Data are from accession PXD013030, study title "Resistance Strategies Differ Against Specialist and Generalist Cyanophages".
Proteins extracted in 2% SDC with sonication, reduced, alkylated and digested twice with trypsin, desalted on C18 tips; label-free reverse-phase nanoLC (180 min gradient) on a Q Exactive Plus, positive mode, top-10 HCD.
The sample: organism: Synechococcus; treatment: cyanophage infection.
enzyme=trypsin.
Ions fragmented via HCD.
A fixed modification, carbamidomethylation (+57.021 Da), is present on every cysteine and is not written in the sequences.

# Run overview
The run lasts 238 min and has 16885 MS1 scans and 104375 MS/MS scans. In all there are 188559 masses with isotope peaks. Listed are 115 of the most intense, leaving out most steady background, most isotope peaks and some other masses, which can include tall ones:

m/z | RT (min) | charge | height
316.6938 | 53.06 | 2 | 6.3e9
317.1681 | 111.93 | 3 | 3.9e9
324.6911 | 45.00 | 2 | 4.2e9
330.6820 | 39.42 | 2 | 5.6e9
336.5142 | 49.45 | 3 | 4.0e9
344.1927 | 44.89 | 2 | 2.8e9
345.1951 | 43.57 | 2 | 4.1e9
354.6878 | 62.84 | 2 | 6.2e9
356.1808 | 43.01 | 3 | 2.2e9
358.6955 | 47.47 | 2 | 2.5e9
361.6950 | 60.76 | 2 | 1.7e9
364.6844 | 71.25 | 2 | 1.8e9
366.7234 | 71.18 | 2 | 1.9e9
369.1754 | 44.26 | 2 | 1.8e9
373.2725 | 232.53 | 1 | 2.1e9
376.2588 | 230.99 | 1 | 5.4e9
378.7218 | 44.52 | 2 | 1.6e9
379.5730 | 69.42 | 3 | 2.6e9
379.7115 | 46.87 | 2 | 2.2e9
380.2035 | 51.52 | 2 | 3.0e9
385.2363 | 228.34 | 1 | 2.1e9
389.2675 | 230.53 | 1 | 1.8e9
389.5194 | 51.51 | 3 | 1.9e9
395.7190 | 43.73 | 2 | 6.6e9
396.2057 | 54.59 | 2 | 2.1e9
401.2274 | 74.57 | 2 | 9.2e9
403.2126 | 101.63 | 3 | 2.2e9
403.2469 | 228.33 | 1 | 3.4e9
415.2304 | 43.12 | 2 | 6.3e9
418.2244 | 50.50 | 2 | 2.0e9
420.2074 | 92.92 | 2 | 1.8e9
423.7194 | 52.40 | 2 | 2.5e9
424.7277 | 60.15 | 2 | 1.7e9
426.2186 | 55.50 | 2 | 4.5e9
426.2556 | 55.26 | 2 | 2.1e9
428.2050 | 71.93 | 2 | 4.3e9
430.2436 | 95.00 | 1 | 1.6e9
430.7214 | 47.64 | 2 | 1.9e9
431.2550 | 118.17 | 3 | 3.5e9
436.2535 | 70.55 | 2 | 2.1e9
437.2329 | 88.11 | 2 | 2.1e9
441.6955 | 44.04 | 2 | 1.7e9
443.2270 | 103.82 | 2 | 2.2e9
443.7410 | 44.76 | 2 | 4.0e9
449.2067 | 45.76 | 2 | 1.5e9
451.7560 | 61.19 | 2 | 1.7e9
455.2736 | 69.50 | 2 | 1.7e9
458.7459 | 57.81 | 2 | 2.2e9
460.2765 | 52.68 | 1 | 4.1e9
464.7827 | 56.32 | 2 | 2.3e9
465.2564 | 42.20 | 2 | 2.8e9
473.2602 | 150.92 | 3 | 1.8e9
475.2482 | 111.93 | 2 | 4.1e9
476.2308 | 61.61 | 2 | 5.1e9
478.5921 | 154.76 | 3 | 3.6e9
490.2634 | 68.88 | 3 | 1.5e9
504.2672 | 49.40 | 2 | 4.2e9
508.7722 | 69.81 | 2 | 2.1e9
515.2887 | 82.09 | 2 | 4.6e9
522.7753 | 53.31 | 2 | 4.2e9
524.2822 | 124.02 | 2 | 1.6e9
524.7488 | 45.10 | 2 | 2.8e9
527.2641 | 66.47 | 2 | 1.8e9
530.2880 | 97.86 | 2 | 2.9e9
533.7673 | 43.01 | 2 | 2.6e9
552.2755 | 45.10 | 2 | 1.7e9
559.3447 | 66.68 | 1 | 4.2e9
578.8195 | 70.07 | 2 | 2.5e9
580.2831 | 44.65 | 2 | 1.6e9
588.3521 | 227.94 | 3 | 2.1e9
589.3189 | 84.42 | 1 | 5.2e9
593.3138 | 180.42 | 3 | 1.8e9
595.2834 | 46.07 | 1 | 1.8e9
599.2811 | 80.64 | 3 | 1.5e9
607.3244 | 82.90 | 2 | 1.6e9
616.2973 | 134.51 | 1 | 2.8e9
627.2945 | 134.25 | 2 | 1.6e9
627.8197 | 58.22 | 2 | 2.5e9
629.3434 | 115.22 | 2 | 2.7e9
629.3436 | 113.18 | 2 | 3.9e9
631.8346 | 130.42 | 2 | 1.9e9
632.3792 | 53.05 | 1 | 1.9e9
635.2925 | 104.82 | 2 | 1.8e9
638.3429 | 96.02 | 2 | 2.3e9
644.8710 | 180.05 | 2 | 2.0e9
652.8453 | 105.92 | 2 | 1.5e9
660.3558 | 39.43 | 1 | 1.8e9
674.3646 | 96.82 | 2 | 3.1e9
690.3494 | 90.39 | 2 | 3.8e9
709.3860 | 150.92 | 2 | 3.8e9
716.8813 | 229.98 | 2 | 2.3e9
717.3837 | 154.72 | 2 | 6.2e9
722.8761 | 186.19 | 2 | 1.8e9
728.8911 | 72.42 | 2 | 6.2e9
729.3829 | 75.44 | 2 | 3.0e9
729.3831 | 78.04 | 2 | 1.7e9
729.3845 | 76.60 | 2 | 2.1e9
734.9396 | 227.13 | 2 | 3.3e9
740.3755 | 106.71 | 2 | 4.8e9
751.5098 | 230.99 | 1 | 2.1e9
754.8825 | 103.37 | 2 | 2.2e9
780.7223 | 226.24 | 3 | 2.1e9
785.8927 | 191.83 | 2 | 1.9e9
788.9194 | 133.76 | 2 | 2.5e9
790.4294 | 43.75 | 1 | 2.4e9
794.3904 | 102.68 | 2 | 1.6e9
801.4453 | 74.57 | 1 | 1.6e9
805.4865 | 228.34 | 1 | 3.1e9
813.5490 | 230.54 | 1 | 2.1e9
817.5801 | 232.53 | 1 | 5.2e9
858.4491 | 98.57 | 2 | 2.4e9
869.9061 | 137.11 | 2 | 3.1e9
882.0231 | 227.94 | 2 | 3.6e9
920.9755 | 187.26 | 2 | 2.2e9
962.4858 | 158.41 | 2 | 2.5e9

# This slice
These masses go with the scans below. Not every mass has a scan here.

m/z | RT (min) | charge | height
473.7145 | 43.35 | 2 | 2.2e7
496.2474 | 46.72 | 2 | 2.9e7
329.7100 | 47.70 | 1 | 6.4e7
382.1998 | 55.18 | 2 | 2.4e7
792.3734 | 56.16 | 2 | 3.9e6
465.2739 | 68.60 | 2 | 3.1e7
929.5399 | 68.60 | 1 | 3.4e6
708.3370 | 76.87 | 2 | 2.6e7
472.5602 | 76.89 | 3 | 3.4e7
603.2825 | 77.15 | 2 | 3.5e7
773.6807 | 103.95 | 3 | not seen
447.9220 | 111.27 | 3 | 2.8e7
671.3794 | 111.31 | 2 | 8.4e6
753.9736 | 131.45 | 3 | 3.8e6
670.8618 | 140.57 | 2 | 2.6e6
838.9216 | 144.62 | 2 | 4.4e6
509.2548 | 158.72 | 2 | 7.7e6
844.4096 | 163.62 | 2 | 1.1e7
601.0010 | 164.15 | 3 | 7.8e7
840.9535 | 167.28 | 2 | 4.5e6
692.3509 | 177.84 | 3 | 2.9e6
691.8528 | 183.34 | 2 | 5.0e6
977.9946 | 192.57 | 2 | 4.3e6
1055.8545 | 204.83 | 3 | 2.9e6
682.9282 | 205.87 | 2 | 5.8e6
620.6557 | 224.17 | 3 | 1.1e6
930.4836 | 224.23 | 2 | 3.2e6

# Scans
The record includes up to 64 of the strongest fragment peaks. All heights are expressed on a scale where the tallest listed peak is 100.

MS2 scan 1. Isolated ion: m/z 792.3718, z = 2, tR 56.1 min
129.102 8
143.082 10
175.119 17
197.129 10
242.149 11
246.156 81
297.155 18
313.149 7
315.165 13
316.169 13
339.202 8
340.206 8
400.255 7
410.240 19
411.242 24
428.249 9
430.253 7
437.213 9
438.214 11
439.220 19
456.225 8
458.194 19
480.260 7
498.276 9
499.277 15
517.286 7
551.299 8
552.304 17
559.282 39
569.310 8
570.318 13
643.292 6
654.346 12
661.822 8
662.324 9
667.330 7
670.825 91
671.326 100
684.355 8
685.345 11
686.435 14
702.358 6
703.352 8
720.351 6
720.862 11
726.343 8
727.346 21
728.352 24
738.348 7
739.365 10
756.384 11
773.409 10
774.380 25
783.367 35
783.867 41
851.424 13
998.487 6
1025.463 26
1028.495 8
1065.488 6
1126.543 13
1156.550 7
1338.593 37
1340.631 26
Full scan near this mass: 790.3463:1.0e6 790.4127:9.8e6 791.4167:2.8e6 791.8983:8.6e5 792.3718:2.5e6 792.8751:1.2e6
Fragment annotation: 175.119 = y1; 246.156 = y2; 559.282 = y5; 998.487 = y9; 1126.543 = y10; 458.194 = b4; 1025.463 = b9; 1338.593 = b12; 783.367 = p-H2O^2+; 339.202 = int(QPL); 783.867 = p-H2O^2+ isotope
Plausible peptides: {"ERGDQPLNDTPDAR": "90%"}

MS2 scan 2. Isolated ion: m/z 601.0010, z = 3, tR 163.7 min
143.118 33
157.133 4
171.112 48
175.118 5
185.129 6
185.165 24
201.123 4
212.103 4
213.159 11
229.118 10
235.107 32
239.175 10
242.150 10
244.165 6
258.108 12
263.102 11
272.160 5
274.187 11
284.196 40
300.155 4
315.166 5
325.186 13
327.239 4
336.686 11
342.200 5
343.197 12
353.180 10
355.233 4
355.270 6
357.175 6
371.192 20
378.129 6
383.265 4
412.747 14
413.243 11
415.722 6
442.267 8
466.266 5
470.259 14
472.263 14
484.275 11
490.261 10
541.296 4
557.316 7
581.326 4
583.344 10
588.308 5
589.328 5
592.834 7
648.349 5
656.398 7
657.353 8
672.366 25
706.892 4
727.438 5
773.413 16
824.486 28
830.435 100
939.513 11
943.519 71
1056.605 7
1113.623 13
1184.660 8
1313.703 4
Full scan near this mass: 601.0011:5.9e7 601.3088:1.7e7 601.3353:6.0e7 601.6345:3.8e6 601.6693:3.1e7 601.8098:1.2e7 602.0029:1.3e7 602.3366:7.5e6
Fragment annotation: -
Plausible peptides: unidentified

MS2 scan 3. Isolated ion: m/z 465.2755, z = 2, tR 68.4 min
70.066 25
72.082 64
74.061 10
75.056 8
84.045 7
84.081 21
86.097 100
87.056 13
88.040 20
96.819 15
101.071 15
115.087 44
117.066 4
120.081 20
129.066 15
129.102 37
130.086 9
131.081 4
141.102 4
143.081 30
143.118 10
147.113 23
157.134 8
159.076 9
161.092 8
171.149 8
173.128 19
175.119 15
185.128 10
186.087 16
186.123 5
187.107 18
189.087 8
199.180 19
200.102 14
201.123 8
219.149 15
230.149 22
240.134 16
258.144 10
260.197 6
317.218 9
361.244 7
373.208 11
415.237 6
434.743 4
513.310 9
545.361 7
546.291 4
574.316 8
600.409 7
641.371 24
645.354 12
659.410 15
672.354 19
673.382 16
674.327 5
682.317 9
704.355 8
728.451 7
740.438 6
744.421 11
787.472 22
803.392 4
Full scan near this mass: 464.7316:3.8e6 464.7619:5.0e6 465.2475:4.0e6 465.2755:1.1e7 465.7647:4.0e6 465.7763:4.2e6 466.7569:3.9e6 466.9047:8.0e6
Fragment annotation: 147.113 = y1; 260.197 = y2; 361.244 = y3; 545.361 = y5; 659.410 = y6; 787.472 = y8; 143.081 = b2; 200.102 = b3; 129.102 = y1-H2O; 130.086 = y1-NH3; 115.087 = a2; 74.061 = imm(T); 84.081 = imm(K-NH3); 86.097 = imm(L/I); 87.056 = imm(N)
Plausible peptides: {"AAGANAITLK": "99%"}

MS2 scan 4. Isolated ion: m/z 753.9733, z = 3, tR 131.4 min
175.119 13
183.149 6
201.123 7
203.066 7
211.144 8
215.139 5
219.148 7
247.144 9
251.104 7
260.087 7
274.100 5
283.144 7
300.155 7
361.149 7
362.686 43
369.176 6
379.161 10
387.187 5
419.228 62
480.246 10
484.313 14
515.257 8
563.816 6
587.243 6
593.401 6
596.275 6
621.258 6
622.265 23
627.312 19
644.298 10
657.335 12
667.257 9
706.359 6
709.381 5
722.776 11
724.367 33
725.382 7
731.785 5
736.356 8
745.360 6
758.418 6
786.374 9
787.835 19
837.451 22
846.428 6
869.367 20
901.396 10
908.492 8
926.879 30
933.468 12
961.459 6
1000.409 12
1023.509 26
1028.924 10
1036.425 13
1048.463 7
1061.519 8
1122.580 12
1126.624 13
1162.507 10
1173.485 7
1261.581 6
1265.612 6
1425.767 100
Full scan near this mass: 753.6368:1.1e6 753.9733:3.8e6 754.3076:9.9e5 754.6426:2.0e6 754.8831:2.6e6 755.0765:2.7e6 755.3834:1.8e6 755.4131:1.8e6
Fragment annotation: 175.119 = y1; 515.257 = y5; 644.298 = y6; 1036.425 = y10; 1173.485 = y11; 587.243 = y11^2+; 667.257 = y12^2+; 787.835 = y14^2+; 869.367 = y15^2+; 926.879 = y16^2+; 1000.409 = y17^2+; 1028.924 = y18^2+; 203.066 = b2; 260.087 = b3; 722.776 = y13-NH3^2+
Plausible peptides: {"SN[Deamidated]GFDYLQCHGGYDEGPGER via the M+1 peak": "90%"}

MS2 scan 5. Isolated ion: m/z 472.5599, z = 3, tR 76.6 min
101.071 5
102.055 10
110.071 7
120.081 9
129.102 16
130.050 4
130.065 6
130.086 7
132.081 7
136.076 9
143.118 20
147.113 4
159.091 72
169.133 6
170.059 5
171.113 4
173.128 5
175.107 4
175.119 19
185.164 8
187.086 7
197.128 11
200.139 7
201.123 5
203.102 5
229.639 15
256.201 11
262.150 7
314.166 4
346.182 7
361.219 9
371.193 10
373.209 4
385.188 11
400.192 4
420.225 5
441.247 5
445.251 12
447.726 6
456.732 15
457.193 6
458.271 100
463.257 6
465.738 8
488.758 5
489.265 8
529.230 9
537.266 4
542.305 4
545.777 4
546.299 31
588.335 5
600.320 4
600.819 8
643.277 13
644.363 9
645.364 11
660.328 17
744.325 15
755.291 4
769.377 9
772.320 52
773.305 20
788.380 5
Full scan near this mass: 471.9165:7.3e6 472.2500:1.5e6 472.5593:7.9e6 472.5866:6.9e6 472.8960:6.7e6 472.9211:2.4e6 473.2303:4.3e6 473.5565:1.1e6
Fragment annotation: 175.119 = y1; 262.150 = y2; 361.219 = y3; 458.271 = y4; 229.639 = y4^2+; 400.192 = b3; 529.230 = b4; 643.277 = b5; 772.320 = b6; 441.247 = y4-NH3; 314.166 = y5-NH3^2+; 755.291 = b6-NH3; 744.325 = a6; 169.133 = int(PV-CO); 197.128 = int(PV); 102.055 = imm(E); 159.091 = imm(W)
Plausible peptides: {"RNEENEWPVSR": "99%"}

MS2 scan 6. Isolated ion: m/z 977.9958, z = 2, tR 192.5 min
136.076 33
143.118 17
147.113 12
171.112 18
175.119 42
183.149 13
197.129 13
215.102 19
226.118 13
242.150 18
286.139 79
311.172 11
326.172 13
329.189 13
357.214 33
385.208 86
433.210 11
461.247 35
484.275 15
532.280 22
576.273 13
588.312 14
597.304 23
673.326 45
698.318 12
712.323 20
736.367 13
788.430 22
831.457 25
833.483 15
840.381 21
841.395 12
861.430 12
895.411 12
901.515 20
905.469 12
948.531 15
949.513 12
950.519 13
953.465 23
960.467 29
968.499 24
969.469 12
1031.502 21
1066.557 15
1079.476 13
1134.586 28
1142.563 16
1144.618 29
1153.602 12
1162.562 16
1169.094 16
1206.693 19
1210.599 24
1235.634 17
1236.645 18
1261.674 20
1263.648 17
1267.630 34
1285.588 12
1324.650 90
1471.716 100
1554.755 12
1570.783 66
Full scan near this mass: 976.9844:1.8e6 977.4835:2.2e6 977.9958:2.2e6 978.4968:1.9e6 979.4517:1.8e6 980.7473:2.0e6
Fragment annotation: 175.119 = y1; 597.304 = y5; 712.323 = y6; 840.381 = y7; 953.465 = y8; 1066.557 = y9; 1153.602 = y10; 1210.599 = y11; 1267.630 = y12; 1324.650 = y13; 1471.716 = y14; 736.367 = y14^2+; 1570.783 = y15; 215.102 = b2; 286.139 = b3; 385.208 = b4; 484.275 = b5; 357.214 = a4; 969.469 = p-NH3^2+; 143.118 = int(AV-CO); 171.112 = int(AV); 242.150 = int(LQ)
Plausible peptides: {"VDAVVFGGGSLLQDSTSFR": "99%"}

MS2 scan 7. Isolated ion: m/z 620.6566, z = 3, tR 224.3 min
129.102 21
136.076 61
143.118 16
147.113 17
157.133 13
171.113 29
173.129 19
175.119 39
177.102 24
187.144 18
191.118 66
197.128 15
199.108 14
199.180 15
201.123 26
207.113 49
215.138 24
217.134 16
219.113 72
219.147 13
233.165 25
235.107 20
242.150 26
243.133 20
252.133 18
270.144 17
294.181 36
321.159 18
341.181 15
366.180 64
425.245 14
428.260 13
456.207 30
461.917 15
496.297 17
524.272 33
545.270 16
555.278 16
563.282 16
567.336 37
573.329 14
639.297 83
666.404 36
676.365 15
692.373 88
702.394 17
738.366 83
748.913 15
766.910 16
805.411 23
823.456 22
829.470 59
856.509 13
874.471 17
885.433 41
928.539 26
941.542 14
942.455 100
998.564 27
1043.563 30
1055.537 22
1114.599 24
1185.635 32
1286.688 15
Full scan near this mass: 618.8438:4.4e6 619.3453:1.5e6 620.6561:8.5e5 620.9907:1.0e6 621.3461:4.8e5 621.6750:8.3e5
Fragment annotation: 147.113 = y1; 294.181 = y2; 524.272 = y4; 639.297 = y5; 738.366 = y6; 885.433 = y7; 942.455 = y8; 1055.537 = y9; 235.107 = b2; 563.282 = b5; 676.365 = b6; 805.411 = b7; 129.102 = y1-H2O; 545.270 = b5-H2O; 207.113 = a2; 136.076 = imm(Y)
Plausible peptides: {"AYQSLLELGFVDTEFK": "90%"}
Likely interfering peptide: AFFLPTAADVYVAALHR [z=3] - 175.119 = y1; 219.113 = b2; 366.180 = b3; 496.297 = y4; 567.336 = y5; 666.404 = y6; 829.470 = y7; 928.539 = y8; 1043.563 = y9; 1114.599 = y10; 1185.635 = y11; 1286.688 = y12

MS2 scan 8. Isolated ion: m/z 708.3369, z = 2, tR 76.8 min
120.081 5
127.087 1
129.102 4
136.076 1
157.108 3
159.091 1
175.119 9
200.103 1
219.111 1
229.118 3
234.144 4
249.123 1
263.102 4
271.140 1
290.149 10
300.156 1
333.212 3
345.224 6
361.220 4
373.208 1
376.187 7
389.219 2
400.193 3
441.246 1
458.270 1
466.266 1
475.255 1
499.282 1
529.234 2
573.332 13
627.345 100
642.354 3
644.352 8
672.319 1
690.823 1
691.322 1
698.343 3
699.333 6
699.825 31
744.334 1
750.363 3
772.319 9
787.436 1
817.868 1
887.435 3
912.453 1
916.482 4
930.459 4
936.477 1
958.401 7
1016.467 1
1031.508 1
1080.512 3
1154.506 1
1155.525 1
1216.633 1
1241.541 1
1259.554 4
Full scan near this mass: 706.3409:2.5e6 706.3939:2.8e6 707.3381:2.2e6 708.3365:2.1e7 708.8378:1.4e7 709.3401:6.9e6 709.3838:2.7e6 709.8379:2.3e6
Same neutral mass as scan 5, at another charge and at about the same time. Shared peaks include that scan's b3, b4, b6, y1, y3 and y4.
Fragment annotation: 175.119 = y1; 361.220 = y3; 458.270 = y4; 644.352 = y5; 887.435 = y7; 1016.467 = y8; 1259.554 = y10; 400.193 = b3; 529.234 = b4; 772.319 = b6; 958.401 = b7; 1154.506 = b9; 1241.541 = b10; 157.108 = y1-H2O; 441.246 = y4-NH3; 699.333 = p-H2O^2+; 699.825 = p-NH3^2+; 159.091 = imm(W)
Plausible peptides: {"RNEENEWPVSR": "99%"}

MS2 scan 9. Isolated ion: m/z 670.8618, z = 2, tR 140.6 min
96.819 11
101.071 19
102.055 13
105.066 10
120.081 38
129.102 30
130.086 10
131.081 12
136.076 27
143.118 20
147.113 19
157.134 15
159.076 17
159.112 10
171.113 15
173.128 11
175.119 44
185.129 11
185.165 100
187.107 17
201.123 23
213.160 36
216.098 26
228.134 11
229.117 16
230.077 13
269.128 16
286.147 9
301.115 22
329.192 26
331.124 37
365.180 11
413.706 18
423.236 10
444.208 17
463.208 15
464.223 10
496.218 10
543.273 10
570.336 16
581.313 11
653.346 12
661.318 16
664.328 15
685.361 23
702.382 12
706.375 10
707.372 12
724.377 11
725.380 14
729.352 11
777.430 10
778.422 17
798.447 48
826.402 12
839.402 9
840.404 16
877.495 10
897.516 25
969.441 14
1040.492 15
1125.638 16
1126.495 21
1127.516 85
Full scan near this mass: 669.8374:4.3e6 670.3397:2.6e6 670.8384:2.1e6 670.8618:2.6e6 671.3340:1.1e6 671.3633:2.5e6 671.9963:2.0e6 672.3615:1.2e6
Fragment annotation: 175.119 = y1; 329.192 = y3; 570.336 = y5; 685.361 = y6; 798.447 = y7; 897.516 = y8; 216.098 = b2; 331.124 = b3; 444.208 = b4; 543.273 = b5; 101.071 = imm(Q)
Plausible peptides: {"SQDLVIDLQPGR": "99%"}

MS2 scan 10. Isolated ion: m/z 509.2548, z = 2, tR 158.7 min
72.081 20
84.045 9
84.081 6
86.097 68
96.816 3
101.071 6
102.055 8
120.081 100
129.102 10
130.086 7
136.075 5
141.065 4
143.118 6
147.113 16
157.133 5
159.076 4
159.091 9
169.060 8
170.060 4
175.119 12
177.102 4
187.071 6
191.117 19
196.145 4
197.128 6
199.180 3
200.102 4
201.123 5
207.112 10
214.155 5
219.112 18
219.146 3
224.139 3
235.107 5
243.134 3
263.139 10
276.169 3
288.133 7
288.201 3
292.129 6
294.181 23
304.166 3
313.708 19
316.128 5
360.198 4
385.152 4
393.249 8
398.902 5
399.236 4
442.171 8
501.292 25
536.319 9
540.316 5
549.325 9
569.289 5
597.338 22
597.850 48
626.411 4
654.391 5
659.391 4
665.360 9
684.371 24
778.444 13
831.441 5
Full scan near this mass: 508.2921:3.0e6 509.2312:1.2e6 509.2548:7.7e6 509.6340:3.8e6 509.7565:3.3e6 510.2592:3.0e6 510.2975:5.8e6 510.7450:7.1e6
Fragment annotation: 147.113 = y1; 294.181 = y2; 393.249 = y3; 540.316 = y4; 597.338 = y5; 684.371 = y6; 831.441 = y7; 187.071 = b2; 129.102 = y1-H2O; 130.086 = y1-NH3; 276.169 = y2-H2O; 169.060 = b2-H2O; 316.128 = b3-H2O; 102.055 = a1; 159.076 = a2; 292.129 = int(GFS); 304.166 = int(GFV); 72.081 = imm(V); 84.045 = imm(E-H2O); 84.081 = imm(K-NH3); 120.081 = imm(F)
Plausible peptides: {"EGFSGFVFK": "99%"}

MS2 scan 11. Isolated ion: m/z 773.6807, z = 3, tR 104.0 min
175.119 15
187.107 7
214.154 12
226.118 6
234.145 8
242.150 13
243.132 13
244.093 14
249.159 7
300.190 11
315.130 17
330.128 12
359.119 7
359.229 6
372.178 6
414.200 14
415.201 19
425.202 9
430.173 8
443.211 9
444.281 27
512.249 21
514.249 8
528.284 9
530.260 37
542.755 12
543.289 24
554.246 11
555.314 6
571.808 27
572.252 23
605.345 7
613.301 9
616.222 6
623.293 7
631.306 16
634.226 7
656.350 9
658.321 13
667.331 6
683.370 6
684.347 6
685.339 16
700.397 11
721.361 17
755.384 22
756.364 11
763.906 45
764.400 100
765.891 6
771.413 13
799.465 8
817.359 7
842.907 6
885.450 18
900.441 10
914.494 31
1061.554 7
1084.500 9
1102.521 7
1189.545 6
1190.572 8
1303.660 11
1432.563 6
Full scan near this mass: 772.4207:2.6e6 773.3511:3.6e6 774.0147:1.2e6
Fragment annotation: 234.145 = y2; 444.281 = y4; 700.397 = y6; 799.465 = y7; 914.494 = y8; 842.907 = y16^2+; 634.226 = b6; 555.314 = y5-NH3; 683.370 = y6-NH3; 616.222 = b6-H2O
Plausible peptides: {"SDTDTNPDTDGDGIDVQQPISK via the M+1 peak": "90%"}

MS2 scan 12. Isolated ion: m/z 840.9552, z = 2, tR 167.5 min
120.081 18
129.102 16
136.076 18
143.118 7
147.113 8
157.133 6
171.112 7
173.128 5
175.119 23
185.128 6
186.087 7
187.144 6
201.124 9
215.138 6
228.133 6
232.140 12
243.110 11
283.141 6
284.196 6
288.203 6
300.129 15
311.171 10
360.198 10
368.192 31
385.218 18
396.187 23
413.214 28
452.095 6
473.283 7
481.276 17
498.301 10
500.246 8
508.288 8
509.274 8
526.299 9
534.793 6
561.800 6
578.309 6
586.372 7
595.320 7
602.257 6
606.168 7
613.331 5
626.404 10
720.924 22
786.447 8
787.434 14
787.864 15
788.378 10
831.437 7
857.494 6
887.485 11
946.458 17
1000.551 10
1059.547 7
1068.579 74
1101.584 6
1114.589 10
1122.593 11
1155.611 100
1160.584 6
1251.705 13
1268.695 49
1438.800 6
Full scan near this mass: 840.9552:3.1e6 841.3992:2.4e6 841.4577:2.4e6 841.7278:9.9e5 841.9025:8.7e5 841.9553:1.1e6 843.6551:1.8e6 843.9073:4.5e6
Fragment annotation: 175.119 = y1; 232.140 = y2; 360.198 = y3; 473.283 = y4; 586.372 = y5; 786.447 = y7; 1068.579 = y10; 534.793 = y10^2+; 1155.611 = y11; 578.309 = y11^2+; 1268.695 = y12; 1438.800 = y14; 243.110 = b3; 300.129 = b4; 413.214 = b5; 526.299 = b6; 613.331 = b7; 396.187 = b5-NH3; 508.288 = b6-H2O; 509.274 = b6-NH3; 595.320 = b7-H2O; 385.218 = a5; 498.301 = a6; 143.118 = int(GL-CO); 171.112 = int(GL); 173.128 = int(IS-CO); 186.087 = int(GQ); 201.124 = int(IS); 283.141 = int(PNA); 284.196 = int(GLI)
Plausible peptides: {"GGQGLISPNAAELLQGR": "99%"}

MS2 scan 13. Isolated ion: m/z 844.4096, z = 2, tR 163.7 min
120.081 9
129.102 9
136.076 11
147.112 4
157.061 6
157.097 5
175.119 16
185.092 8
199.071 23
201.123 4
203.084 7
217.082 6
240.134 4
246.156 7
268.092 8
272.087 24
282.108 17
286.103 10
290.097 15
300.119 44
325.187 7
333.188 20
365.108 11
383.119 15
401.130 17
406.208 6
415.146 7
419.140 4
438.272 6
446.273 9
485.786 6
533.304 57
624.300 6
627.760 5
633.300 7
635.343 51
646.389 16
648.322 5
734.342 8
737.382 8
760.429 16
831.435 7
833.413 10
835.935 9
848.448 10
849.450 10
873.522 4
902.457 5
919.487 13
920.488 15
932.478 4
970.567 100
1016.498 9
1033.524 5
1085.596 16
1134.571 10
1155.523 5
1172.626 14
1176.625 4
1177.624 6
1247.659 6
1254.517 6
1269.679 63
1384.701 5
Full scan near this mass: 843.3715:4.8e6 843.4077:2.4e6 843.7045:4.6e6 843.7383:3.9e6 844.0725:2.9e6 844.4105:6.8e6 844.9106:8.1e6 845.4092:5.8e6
Fragment annotation: 175.119 = y1; 246.156 = y2; 333.188 = y3; 446.273 = y4; 533.304 = y5; 646.389 = y6; 760.429 = y7; 873.522 = y8; 970.567 = y9; 485.786 = y9^2+; 1085.596 = y10; 1172.626 = y11; 1269.679 = y12; 635.343 = y12^2+; 1384.701 = y13; 217.082 = b2; 419.140 = b4; 1155.523 = b11; 199.071 = b2-H2O; 286.103 = b3-H2O; 401.130 = b4-H2O; 157.097 = int(PS-CO); 185.092 = int(PS); 201.123 = int(IS); 272.087 = int(SSD-H2O); 282.108 = int(SDP-H2O); 290.097 = int(SSD); 300.119 = int(SDP); 325.187 = int(PLN); 415.146 = int(DPSD); 438.272 = int(PLNI); 624.300 = int(PSDPLN)
Plausible peptides: {"[Acetyl]-SSSDPSDPLNISLSAR": "99%"}

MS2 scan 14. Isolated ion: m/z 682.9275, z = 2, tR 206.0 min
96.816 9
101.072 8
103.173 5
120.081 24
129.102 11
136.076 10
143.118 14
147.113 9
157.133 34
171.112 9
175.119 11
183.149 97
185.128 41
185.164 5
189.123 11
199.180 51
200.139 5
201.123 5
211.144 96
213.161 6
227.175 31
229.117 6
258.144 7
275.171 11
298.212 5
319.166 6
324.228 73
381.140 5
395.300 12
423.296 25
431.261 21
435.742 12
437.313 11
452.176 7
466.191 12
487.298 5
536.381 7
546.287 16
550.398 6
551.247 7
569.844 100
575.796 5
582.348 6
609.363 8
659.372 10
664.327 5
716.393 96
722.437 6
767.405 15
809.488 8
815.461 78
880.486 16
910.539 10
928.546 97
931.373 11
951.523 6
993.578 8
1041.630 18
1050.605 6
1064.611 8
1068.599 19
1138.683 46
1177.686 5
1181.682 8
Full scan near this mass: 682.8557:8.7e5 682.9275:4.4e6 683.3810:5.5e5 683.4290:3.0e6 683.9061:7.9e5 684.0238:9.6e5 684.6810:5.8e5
Fragment annotation: 147.113 = y1; 275.171 = y2; 431.261 = y4; 546.287 = y5; 659.372 = y6; 716.393 = y7; 815.461 = y8; 928.546 = y9; 1041.630 = y10; 1138.683 = y11; 569.844 = y11^2+; 227.175 = b2; 324.228 = b3; 437.313 = b4; 550.398 = b5; 129.102 = y1-H2O; 258.144 = y2-NH3; 910.539 = y9-H2O; 199.180 = a2; 143.118 = int(GL-CO); 171.112 = int(GL); 183.149 = int(LP-CO); 185.164 = int(LV-CO); 201.123 = int(LD-CO); 211.144 = int(LP); 213.161 = int(LV); 229.117 = int(LD); 423.296 = int(PILV); 101.072 = imm(Q)
Plausible peptides: {"LLPILVGLDGVQK": "99%"}

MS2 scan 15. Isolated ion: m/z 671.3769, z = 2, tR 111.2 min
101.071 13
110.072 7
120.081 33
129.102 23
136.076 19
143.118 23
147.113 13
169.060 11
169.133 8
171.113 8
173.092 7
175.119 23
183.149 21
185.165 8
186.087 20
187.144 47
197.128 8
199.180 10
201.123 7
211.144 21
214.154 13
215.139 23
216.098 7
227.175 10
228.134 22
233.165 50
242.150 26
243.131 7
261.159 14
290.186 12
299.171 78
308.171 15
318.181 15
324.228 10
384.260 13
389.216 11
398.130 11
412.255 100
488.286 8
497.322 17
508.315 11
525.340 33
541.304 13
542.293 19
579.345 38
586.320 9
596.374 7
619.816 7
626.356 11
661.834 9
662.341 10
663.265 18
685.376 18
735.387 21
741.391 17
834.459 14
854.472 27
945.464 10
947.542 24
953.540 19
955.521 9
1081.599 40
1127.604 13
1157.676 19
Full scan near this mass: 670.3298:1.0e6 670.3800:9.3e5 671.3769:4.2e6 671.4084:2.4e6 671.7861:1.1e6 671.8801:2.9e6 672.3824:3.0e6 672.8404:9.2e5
Fragment annotation: 147.113 = y1; 497.322 = y4; 626.356 = y5; 741.391 = y6; 854.472 = y7; 953.540 = y8; 1081.599 = y10; 541.304 = y10^2+; 261.159 = b2; 318.181 = b3; 389.216 = b4; 488.286 = b5; 129.102 = y1-H2O; 233.165 = a2; 290.186 = a3; 228.134 = int(GAV); 242.150 = int(IGA); 120.081 = imm(F)
Plausible peptides: {"FIGAVLDEPRPK": "99%"}

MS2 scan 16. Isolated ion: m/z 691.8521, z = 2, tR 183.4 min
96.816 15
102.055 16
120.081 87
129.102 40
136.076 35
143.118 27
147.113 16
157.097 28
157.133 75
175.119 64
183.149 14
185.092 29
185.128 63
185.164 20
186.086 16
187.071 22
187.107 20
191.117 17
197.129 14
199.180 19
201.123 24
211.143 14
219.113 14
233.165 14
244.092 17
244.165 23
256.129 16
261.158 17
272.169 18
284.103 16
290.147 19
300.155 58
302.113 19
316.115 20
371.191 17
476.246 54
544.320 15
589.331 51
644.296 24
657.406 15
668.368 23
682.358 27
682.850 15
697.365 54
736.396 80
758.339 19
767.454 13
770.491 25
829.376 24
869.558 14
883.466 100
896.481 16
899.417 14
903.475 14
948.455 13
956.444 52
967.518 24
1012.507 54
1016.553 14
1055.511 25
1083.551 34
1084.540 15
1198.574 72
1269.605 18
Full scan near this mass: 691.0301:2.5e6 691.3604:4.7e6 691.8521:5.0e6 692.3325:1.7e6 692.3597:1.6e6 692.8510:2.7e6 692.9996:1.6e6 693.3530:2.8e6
Fragment annotation: 175.119 = y1; 290.147 = y2; 476.246 = y4; 589.331 = y5; 736.396 = y6; 883.466 = y7; 1012.507 = y8; 1083.551 = y9; 1198.574 = y10; 1269.605 = y11; 185.128 = b2; 300.155 = b3; 371.191 = b4; 157.133 = a2; 682.850 = p-H2O^2+; 187.071 = int(AD); 187.107 = int(SV); 201.123 = int(LS); 233.165 = int(FL-CO); 261.158 = int(FL); 316.115 = int(DAE); 102.055 = imm(E); 120.081 = imm(F)
Plausible peptides: {"LADAEFFLSVDR": "99%"}

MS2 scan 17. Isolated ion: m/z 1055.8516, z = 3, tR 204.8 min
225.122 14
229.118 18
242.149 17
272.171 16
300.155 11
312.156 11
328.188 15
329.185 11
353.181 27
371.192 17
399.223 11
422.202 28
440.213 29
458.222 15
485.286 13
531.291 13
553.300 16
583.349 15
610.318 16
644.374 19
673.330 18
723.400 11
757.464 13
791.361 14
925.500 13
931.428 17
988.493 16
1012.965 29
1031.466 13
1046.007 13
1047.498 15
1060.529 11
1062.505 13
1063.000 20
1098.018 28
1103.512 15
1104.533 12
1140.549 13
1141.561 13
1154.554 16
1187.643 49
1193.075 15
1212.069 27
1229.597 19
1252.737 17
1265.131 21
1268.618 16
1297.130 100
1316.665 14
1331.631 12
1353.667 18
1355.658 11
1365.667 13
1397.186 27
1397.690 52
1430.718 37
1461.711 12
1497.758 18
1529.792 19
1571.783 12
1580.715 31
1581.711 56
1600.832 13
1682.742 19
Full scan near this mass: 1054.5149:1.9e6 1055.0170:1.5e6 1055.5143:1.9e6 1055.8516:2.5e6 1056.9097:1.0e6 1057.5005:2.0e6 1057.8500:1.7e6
Fragment annotation: 272.171 = y2; 485.286 = y4; 988.493 = y8; 1103.512 = y9; 1331.631 = y11; 931.428 = y16^2+; 1012.965 = y17^2+; 1062.505 = y18^2+; 1098.018 = y19^2+; 1154.554 = y20^2+; 1212.069 = y21^2+; 1268.618 = y22^2+; 1297.130 = y23^2+; 1353.667 = y24^2+; 1397.186 = y25^2+; 371.192 = b3; 458.222 = b4; 1265.131 = y23-CH4SO^2+; 225.122 = b2-H2O; 353.181 = b3-H2O; 440.213 = b4-H2O; 553.300 = b5-H2O; 610.318 = b6-H2O; 723.400 = b7-H2O; 300.155 = int(DIA); 328.188 = int(VDL); 399.223 = int(LGLD); 1063.000 = y18^2+ isotope; 1397.690 = y25^2+ isotope
Plausible peptides: {"ELQSLGLDIAVYTDEGKEVDLM[Oxidation]QDVNPR via the M+2 peak": "99%"}

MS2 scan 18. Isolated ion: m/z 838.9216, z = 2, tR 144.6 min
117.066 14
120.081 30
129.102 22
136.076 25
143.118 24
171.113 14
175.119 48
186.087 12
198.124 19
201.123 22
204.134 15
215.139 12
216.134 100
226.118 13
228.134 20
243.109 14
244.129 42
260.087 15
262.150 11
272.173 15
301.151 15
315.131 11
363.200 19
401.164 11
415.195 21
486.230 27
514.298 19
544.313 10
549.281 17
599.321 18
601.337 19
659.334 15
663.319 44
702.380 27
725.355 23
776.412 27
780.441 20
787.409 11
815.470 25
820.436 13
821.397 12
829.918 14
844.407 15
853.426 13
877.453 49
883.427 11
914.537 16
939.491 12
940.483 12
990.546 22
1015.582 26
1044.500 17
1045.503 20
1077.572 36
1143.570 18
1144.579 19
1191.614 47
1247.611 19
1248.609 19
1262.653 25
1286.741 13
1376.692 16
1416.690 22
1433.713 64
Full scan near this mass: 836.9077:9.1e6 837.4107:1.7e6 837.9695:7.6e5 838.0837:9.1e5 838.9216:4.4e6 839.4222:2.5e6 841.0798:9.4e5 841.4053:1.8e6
Fragment annotation: 175.119 = y1; 877.453 = y7; 1191.614 = y10; 1262.653 = y11; 415.195 = b3; 486.230 = b4; 201.123 = a2; 829.918 = p-H2O^2+; 136.076 = imm(Y)
Plausible peptides: {"LDWAQVSPSQVQYR": "40%"}

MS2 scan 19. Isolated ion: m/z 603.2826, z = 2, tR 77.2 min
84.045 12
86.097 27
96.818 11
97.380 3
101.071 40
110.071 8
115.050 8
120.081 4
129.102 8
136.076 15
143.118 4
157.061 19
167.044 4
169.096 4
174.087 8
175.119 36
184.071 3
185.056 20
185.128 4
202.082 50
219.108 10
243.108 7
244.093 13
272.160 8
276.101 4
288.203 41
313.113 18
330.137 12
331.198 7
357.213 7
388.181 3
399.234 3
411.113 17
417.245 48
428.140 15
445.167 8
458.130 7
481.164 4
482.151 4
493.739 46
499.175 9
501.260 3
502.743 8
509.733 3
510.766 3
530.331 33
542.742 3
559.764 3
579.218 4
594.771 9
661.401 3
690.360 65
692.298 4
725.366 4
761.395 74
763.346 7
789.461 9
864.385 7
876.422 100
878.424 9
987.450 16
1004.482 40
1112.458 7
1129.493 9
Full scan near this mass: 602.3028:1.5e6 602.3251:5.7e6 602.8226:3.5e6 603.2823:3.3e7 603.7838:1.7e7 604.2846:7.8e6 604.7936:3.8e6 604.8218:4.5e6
Fragment annotation: 175.119 = y1; 288.203 = y2; 417.245 = y3; 530.331 = y4; 690.360 = y5; 761.395 = y6; 876.422 = y7; 1004.482 = y8; 502.743 = y8^2+; 559.764 = y9^2+; 202.082 = b2; 330.137 = b3; 445.167 = b4; 399.234 = y3-H2O; 987.450 = y8-NH3; 493.739 = y8-H2O^2+; 184.071 = b2-H2O; 185.056 = b2-NH3; 313.113 = b3-NH3; 428.140 = b4-NH3; 499.175 = b5-NH3; 174.087 = a2; 594.771 = p-NH3^2+; 243.108 = int(NQ); 244.093 = int(QD); 84.045 = imm(E-H2O); 86.097 = imm(L/I); 101.071 = imm(Q)
Plausible peptides: {"SNQDACIEIR": "99%"}

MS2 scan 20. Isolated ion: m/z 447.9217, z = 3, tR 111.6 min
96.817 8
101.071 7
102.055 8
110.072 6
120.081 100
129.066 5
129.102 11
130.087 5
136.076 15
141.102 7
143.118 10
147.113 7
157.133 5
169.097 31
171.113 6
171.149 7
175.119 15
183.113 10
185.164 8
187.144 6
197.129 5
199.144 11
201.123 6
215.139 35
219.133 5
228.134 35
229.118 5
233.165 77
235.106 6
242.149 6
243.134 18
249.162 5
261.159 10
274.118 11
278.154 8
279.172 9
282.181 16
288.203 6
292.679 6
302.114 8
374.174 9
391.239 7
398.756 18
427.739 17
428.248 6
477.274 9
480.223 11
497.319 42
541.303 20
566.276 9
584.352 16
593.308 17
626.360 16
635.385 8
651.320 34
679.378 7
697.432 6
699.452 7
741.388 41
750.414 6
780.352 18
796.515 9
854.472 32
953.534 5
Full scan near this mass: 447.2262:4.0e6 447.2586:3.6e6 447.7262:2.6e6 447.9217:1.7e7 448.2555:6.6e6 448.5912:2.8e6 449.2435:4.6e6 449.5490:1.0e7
Same neutral mass as scan 15, in a different charge state and at about the same time. Shared peaks include that scan's b2, y1, y4, y5, y6, y7, y8 and y10^2+.
Fragment annotation: 147.113 = y1; 497.319 = y4; 249.162 = y4^2+; 626.360 = y5; 741.388 = y6; 854.472 = y7; 427.739 = y7^2+; 953.534 = y8; 477.274 = y8^2+; 541.303 = y10^2+; 261.159 = b2; 129.102 = y1-H2O; 130.087 = y1-NH3; 233.165 = a2; 101.071 = int(GA-CO); 129.066 = int(GA); 143.118 = int(IG-CO); 171.113 = int(IG); 201.123 = int(LD-CO); 228.134 = int(GAV); 229.118 = int(LD); 242.149 = int(IGA); 102.055 = imm(E); 120.081 = imm(F)
Plausible peptides: {"FIGAVLDEPRPK": "99%"}

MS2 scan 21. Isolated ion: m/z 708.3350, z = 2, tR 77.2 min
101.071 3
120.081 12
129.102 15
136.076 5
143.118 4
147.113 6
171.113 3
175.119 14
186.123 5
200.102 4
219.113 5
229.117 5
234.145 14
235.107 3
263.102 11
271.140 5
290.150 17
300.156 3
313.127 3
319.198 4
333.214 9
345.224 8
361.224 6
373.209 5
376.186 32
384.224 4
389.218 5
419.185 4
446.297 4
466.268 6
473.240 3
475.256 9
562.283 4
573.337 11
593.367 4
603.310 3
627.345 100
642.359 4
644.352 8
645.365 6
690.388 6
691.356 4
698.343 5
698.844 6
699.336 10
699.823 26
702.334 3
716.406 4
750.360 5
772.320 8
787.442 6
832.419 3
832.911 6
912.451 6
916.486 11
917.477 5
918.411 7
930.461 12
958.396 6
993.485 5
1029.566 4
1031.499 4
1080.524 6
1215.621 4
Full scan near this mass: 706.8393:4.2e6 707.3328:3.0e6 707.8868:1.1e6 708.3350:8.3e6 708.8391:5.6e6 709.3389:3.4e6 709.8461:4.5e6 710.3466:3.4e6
The same neutral mass as scan 5, in a different charge state. Recurring here: that scan's b6, y1 and y3.
Fragment annotation: 175.119 = y1; 361.224 = y3; 644.352 = y5; 772.320 = b6; 958.396 = b7; 699.336 = p-H2O^2+; 699.823 = p-NH3^2+
Plausible peptides: {"RNEENEWPVSR": "90%"}

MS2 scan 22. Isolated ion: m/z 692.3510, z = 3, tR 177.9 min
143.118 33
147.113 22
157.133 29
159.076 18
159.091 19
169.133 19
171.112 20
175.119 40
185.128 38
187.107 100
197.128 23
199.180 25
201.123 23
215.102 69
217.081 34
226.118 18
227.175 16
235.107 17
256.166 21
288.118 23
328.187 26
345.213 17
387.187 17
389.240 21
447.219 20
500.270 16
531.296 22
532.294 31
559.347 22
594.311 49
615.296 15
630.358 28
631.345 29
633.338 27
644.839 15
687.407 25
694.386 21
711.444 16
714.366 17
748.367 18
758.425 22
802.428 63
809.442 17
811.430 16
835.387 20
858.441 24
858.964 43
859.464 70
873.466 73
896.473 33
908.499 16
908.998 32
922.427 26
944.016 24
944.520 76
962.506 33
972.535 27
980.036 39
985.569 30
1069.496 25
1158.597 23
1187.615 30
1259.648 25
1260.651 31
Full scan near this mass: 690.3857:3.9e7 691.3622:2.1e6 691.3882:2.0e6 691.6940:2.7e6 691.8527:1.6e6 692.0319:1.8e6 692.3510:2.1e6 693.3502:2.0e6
Fragment annotation: 175.119 = y1; 531.296 = y4; 630.358 = y5; 758.425 = y6; 962.506 = y8; 1187.615 = y10; 594.311 = y10^2+; 644.839 = y11^2+; 217.081 = b2; 159.091 = imm(W)
Plausible peptides: {"SELWAAQTPQGFQVDQLR via the M+1 peak": "90%"}

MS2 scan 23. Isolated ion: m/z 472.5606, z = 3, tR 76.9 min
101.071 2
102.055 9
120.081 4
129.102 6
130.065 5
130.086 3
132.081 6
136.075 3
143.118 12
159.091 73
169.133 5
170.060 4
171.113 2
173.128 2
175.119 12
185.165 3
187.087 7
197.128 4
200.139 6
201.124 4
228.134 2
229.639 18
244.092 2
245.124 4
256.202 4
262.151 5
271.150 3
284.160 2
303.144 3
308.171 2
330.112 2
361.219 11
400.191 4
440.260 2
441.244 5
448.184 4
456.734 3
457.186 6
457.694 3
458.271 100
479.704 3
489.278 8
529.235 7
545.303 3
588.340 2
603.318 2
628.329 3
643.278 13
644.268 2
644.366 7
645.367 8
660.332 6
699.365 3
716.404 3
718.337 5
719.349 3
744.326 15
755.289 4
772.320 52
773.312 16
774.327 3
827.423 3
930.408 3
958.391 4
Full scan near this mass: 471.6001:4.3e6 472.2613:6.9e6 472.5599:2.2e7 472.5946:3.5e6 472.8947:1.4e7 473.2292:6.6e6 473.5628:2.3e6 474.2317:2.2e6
The same neutral mass as scan 8, in a different charge state and at about the same time. Recurring here: that scan's b3, b4, b6, b7, y1, y3 and y4.
Fragment annotation: 175.119 = y1; 262.151 = y2; 361.219 = y3; 458.271 = y4; 229.639 = y4^2+; 271.150 = b2; 400.191 = b3; 529.235 = b4; 643.278 = b5; 772.320 = b6; 958.391 = b7; 479.704 = b7^2+; 245.124 = y2-NH3; 440.260 = y4-H2O; 441.244 = y4-NH3; 755.289 = b6-NH3; 744.326 = a6; 930.408 = a7; 169.133 = int(PV-CO); 197.128 = int(PV); 244.092 = int(NE); 284.160 = int(PVS); 102.055 = imm(E); 159.091 = imm(W)
Plausible peptides: {"RNEENEWPVSR": "99%"}

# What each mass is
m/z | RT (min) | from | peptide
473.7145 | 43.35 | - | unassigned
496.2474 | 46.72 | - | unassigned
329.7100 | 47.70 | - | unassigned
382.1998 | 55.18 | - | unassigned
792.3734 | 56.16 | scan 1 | ERGDQPLNDTPDAR
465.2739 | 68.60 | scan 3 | AAGANAITLK
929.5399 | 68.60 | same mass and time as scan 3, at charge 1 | AAGANAITLK
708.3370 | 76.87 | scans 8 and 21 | RNEENEWPVSR
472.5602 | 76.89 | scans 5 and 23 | RNEENEWPVSR
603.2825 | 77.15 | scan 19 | SNQDACIEIR
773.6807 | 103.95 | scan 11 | SDTDTNPDTDGDGIDVQQPISK via the M+1 peak
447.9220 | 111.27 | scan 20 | FIGAVLDEPRPK
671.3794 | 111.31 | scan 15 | FIGAVLDEPRPK
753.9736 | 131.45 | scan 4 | SN[Deamidated]GFDYLQCHGGYDEGPGER via the M+1 peak
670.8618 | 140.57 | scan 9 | SQDLVIDLQPGR
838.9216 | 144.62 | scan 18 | LDWAQVSPSQVQYR (only a guess)
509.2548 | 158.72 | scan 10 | EGFSGFVFK
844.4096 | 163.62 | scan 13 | [Acetyl]-SSSDPSDPLNISLSAR
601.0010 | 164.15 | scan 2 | unassigned
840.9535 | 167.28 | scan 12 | GGQGLISPNAAELLQGR
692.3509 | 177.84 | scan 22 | SELWAAQTPQGFQVDQLR via the M+1 peak
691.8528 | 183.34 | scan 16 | LADAEFFLSVDR
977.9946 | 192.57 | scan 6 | VDAVVFGGGSLLQDSTSFR
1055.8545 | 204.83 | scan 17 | ELQSLGLDIAVYTDEGKEVDLM[Oxidation]QDVNPR via the M+2 peak
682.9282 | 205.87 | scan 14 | LLPILVGLDGVQK
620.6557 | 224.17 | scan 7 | AYQSLLELGFVDTEFK
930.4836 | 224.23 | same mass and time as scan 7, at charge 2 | AYQSLLELGFVDTEFK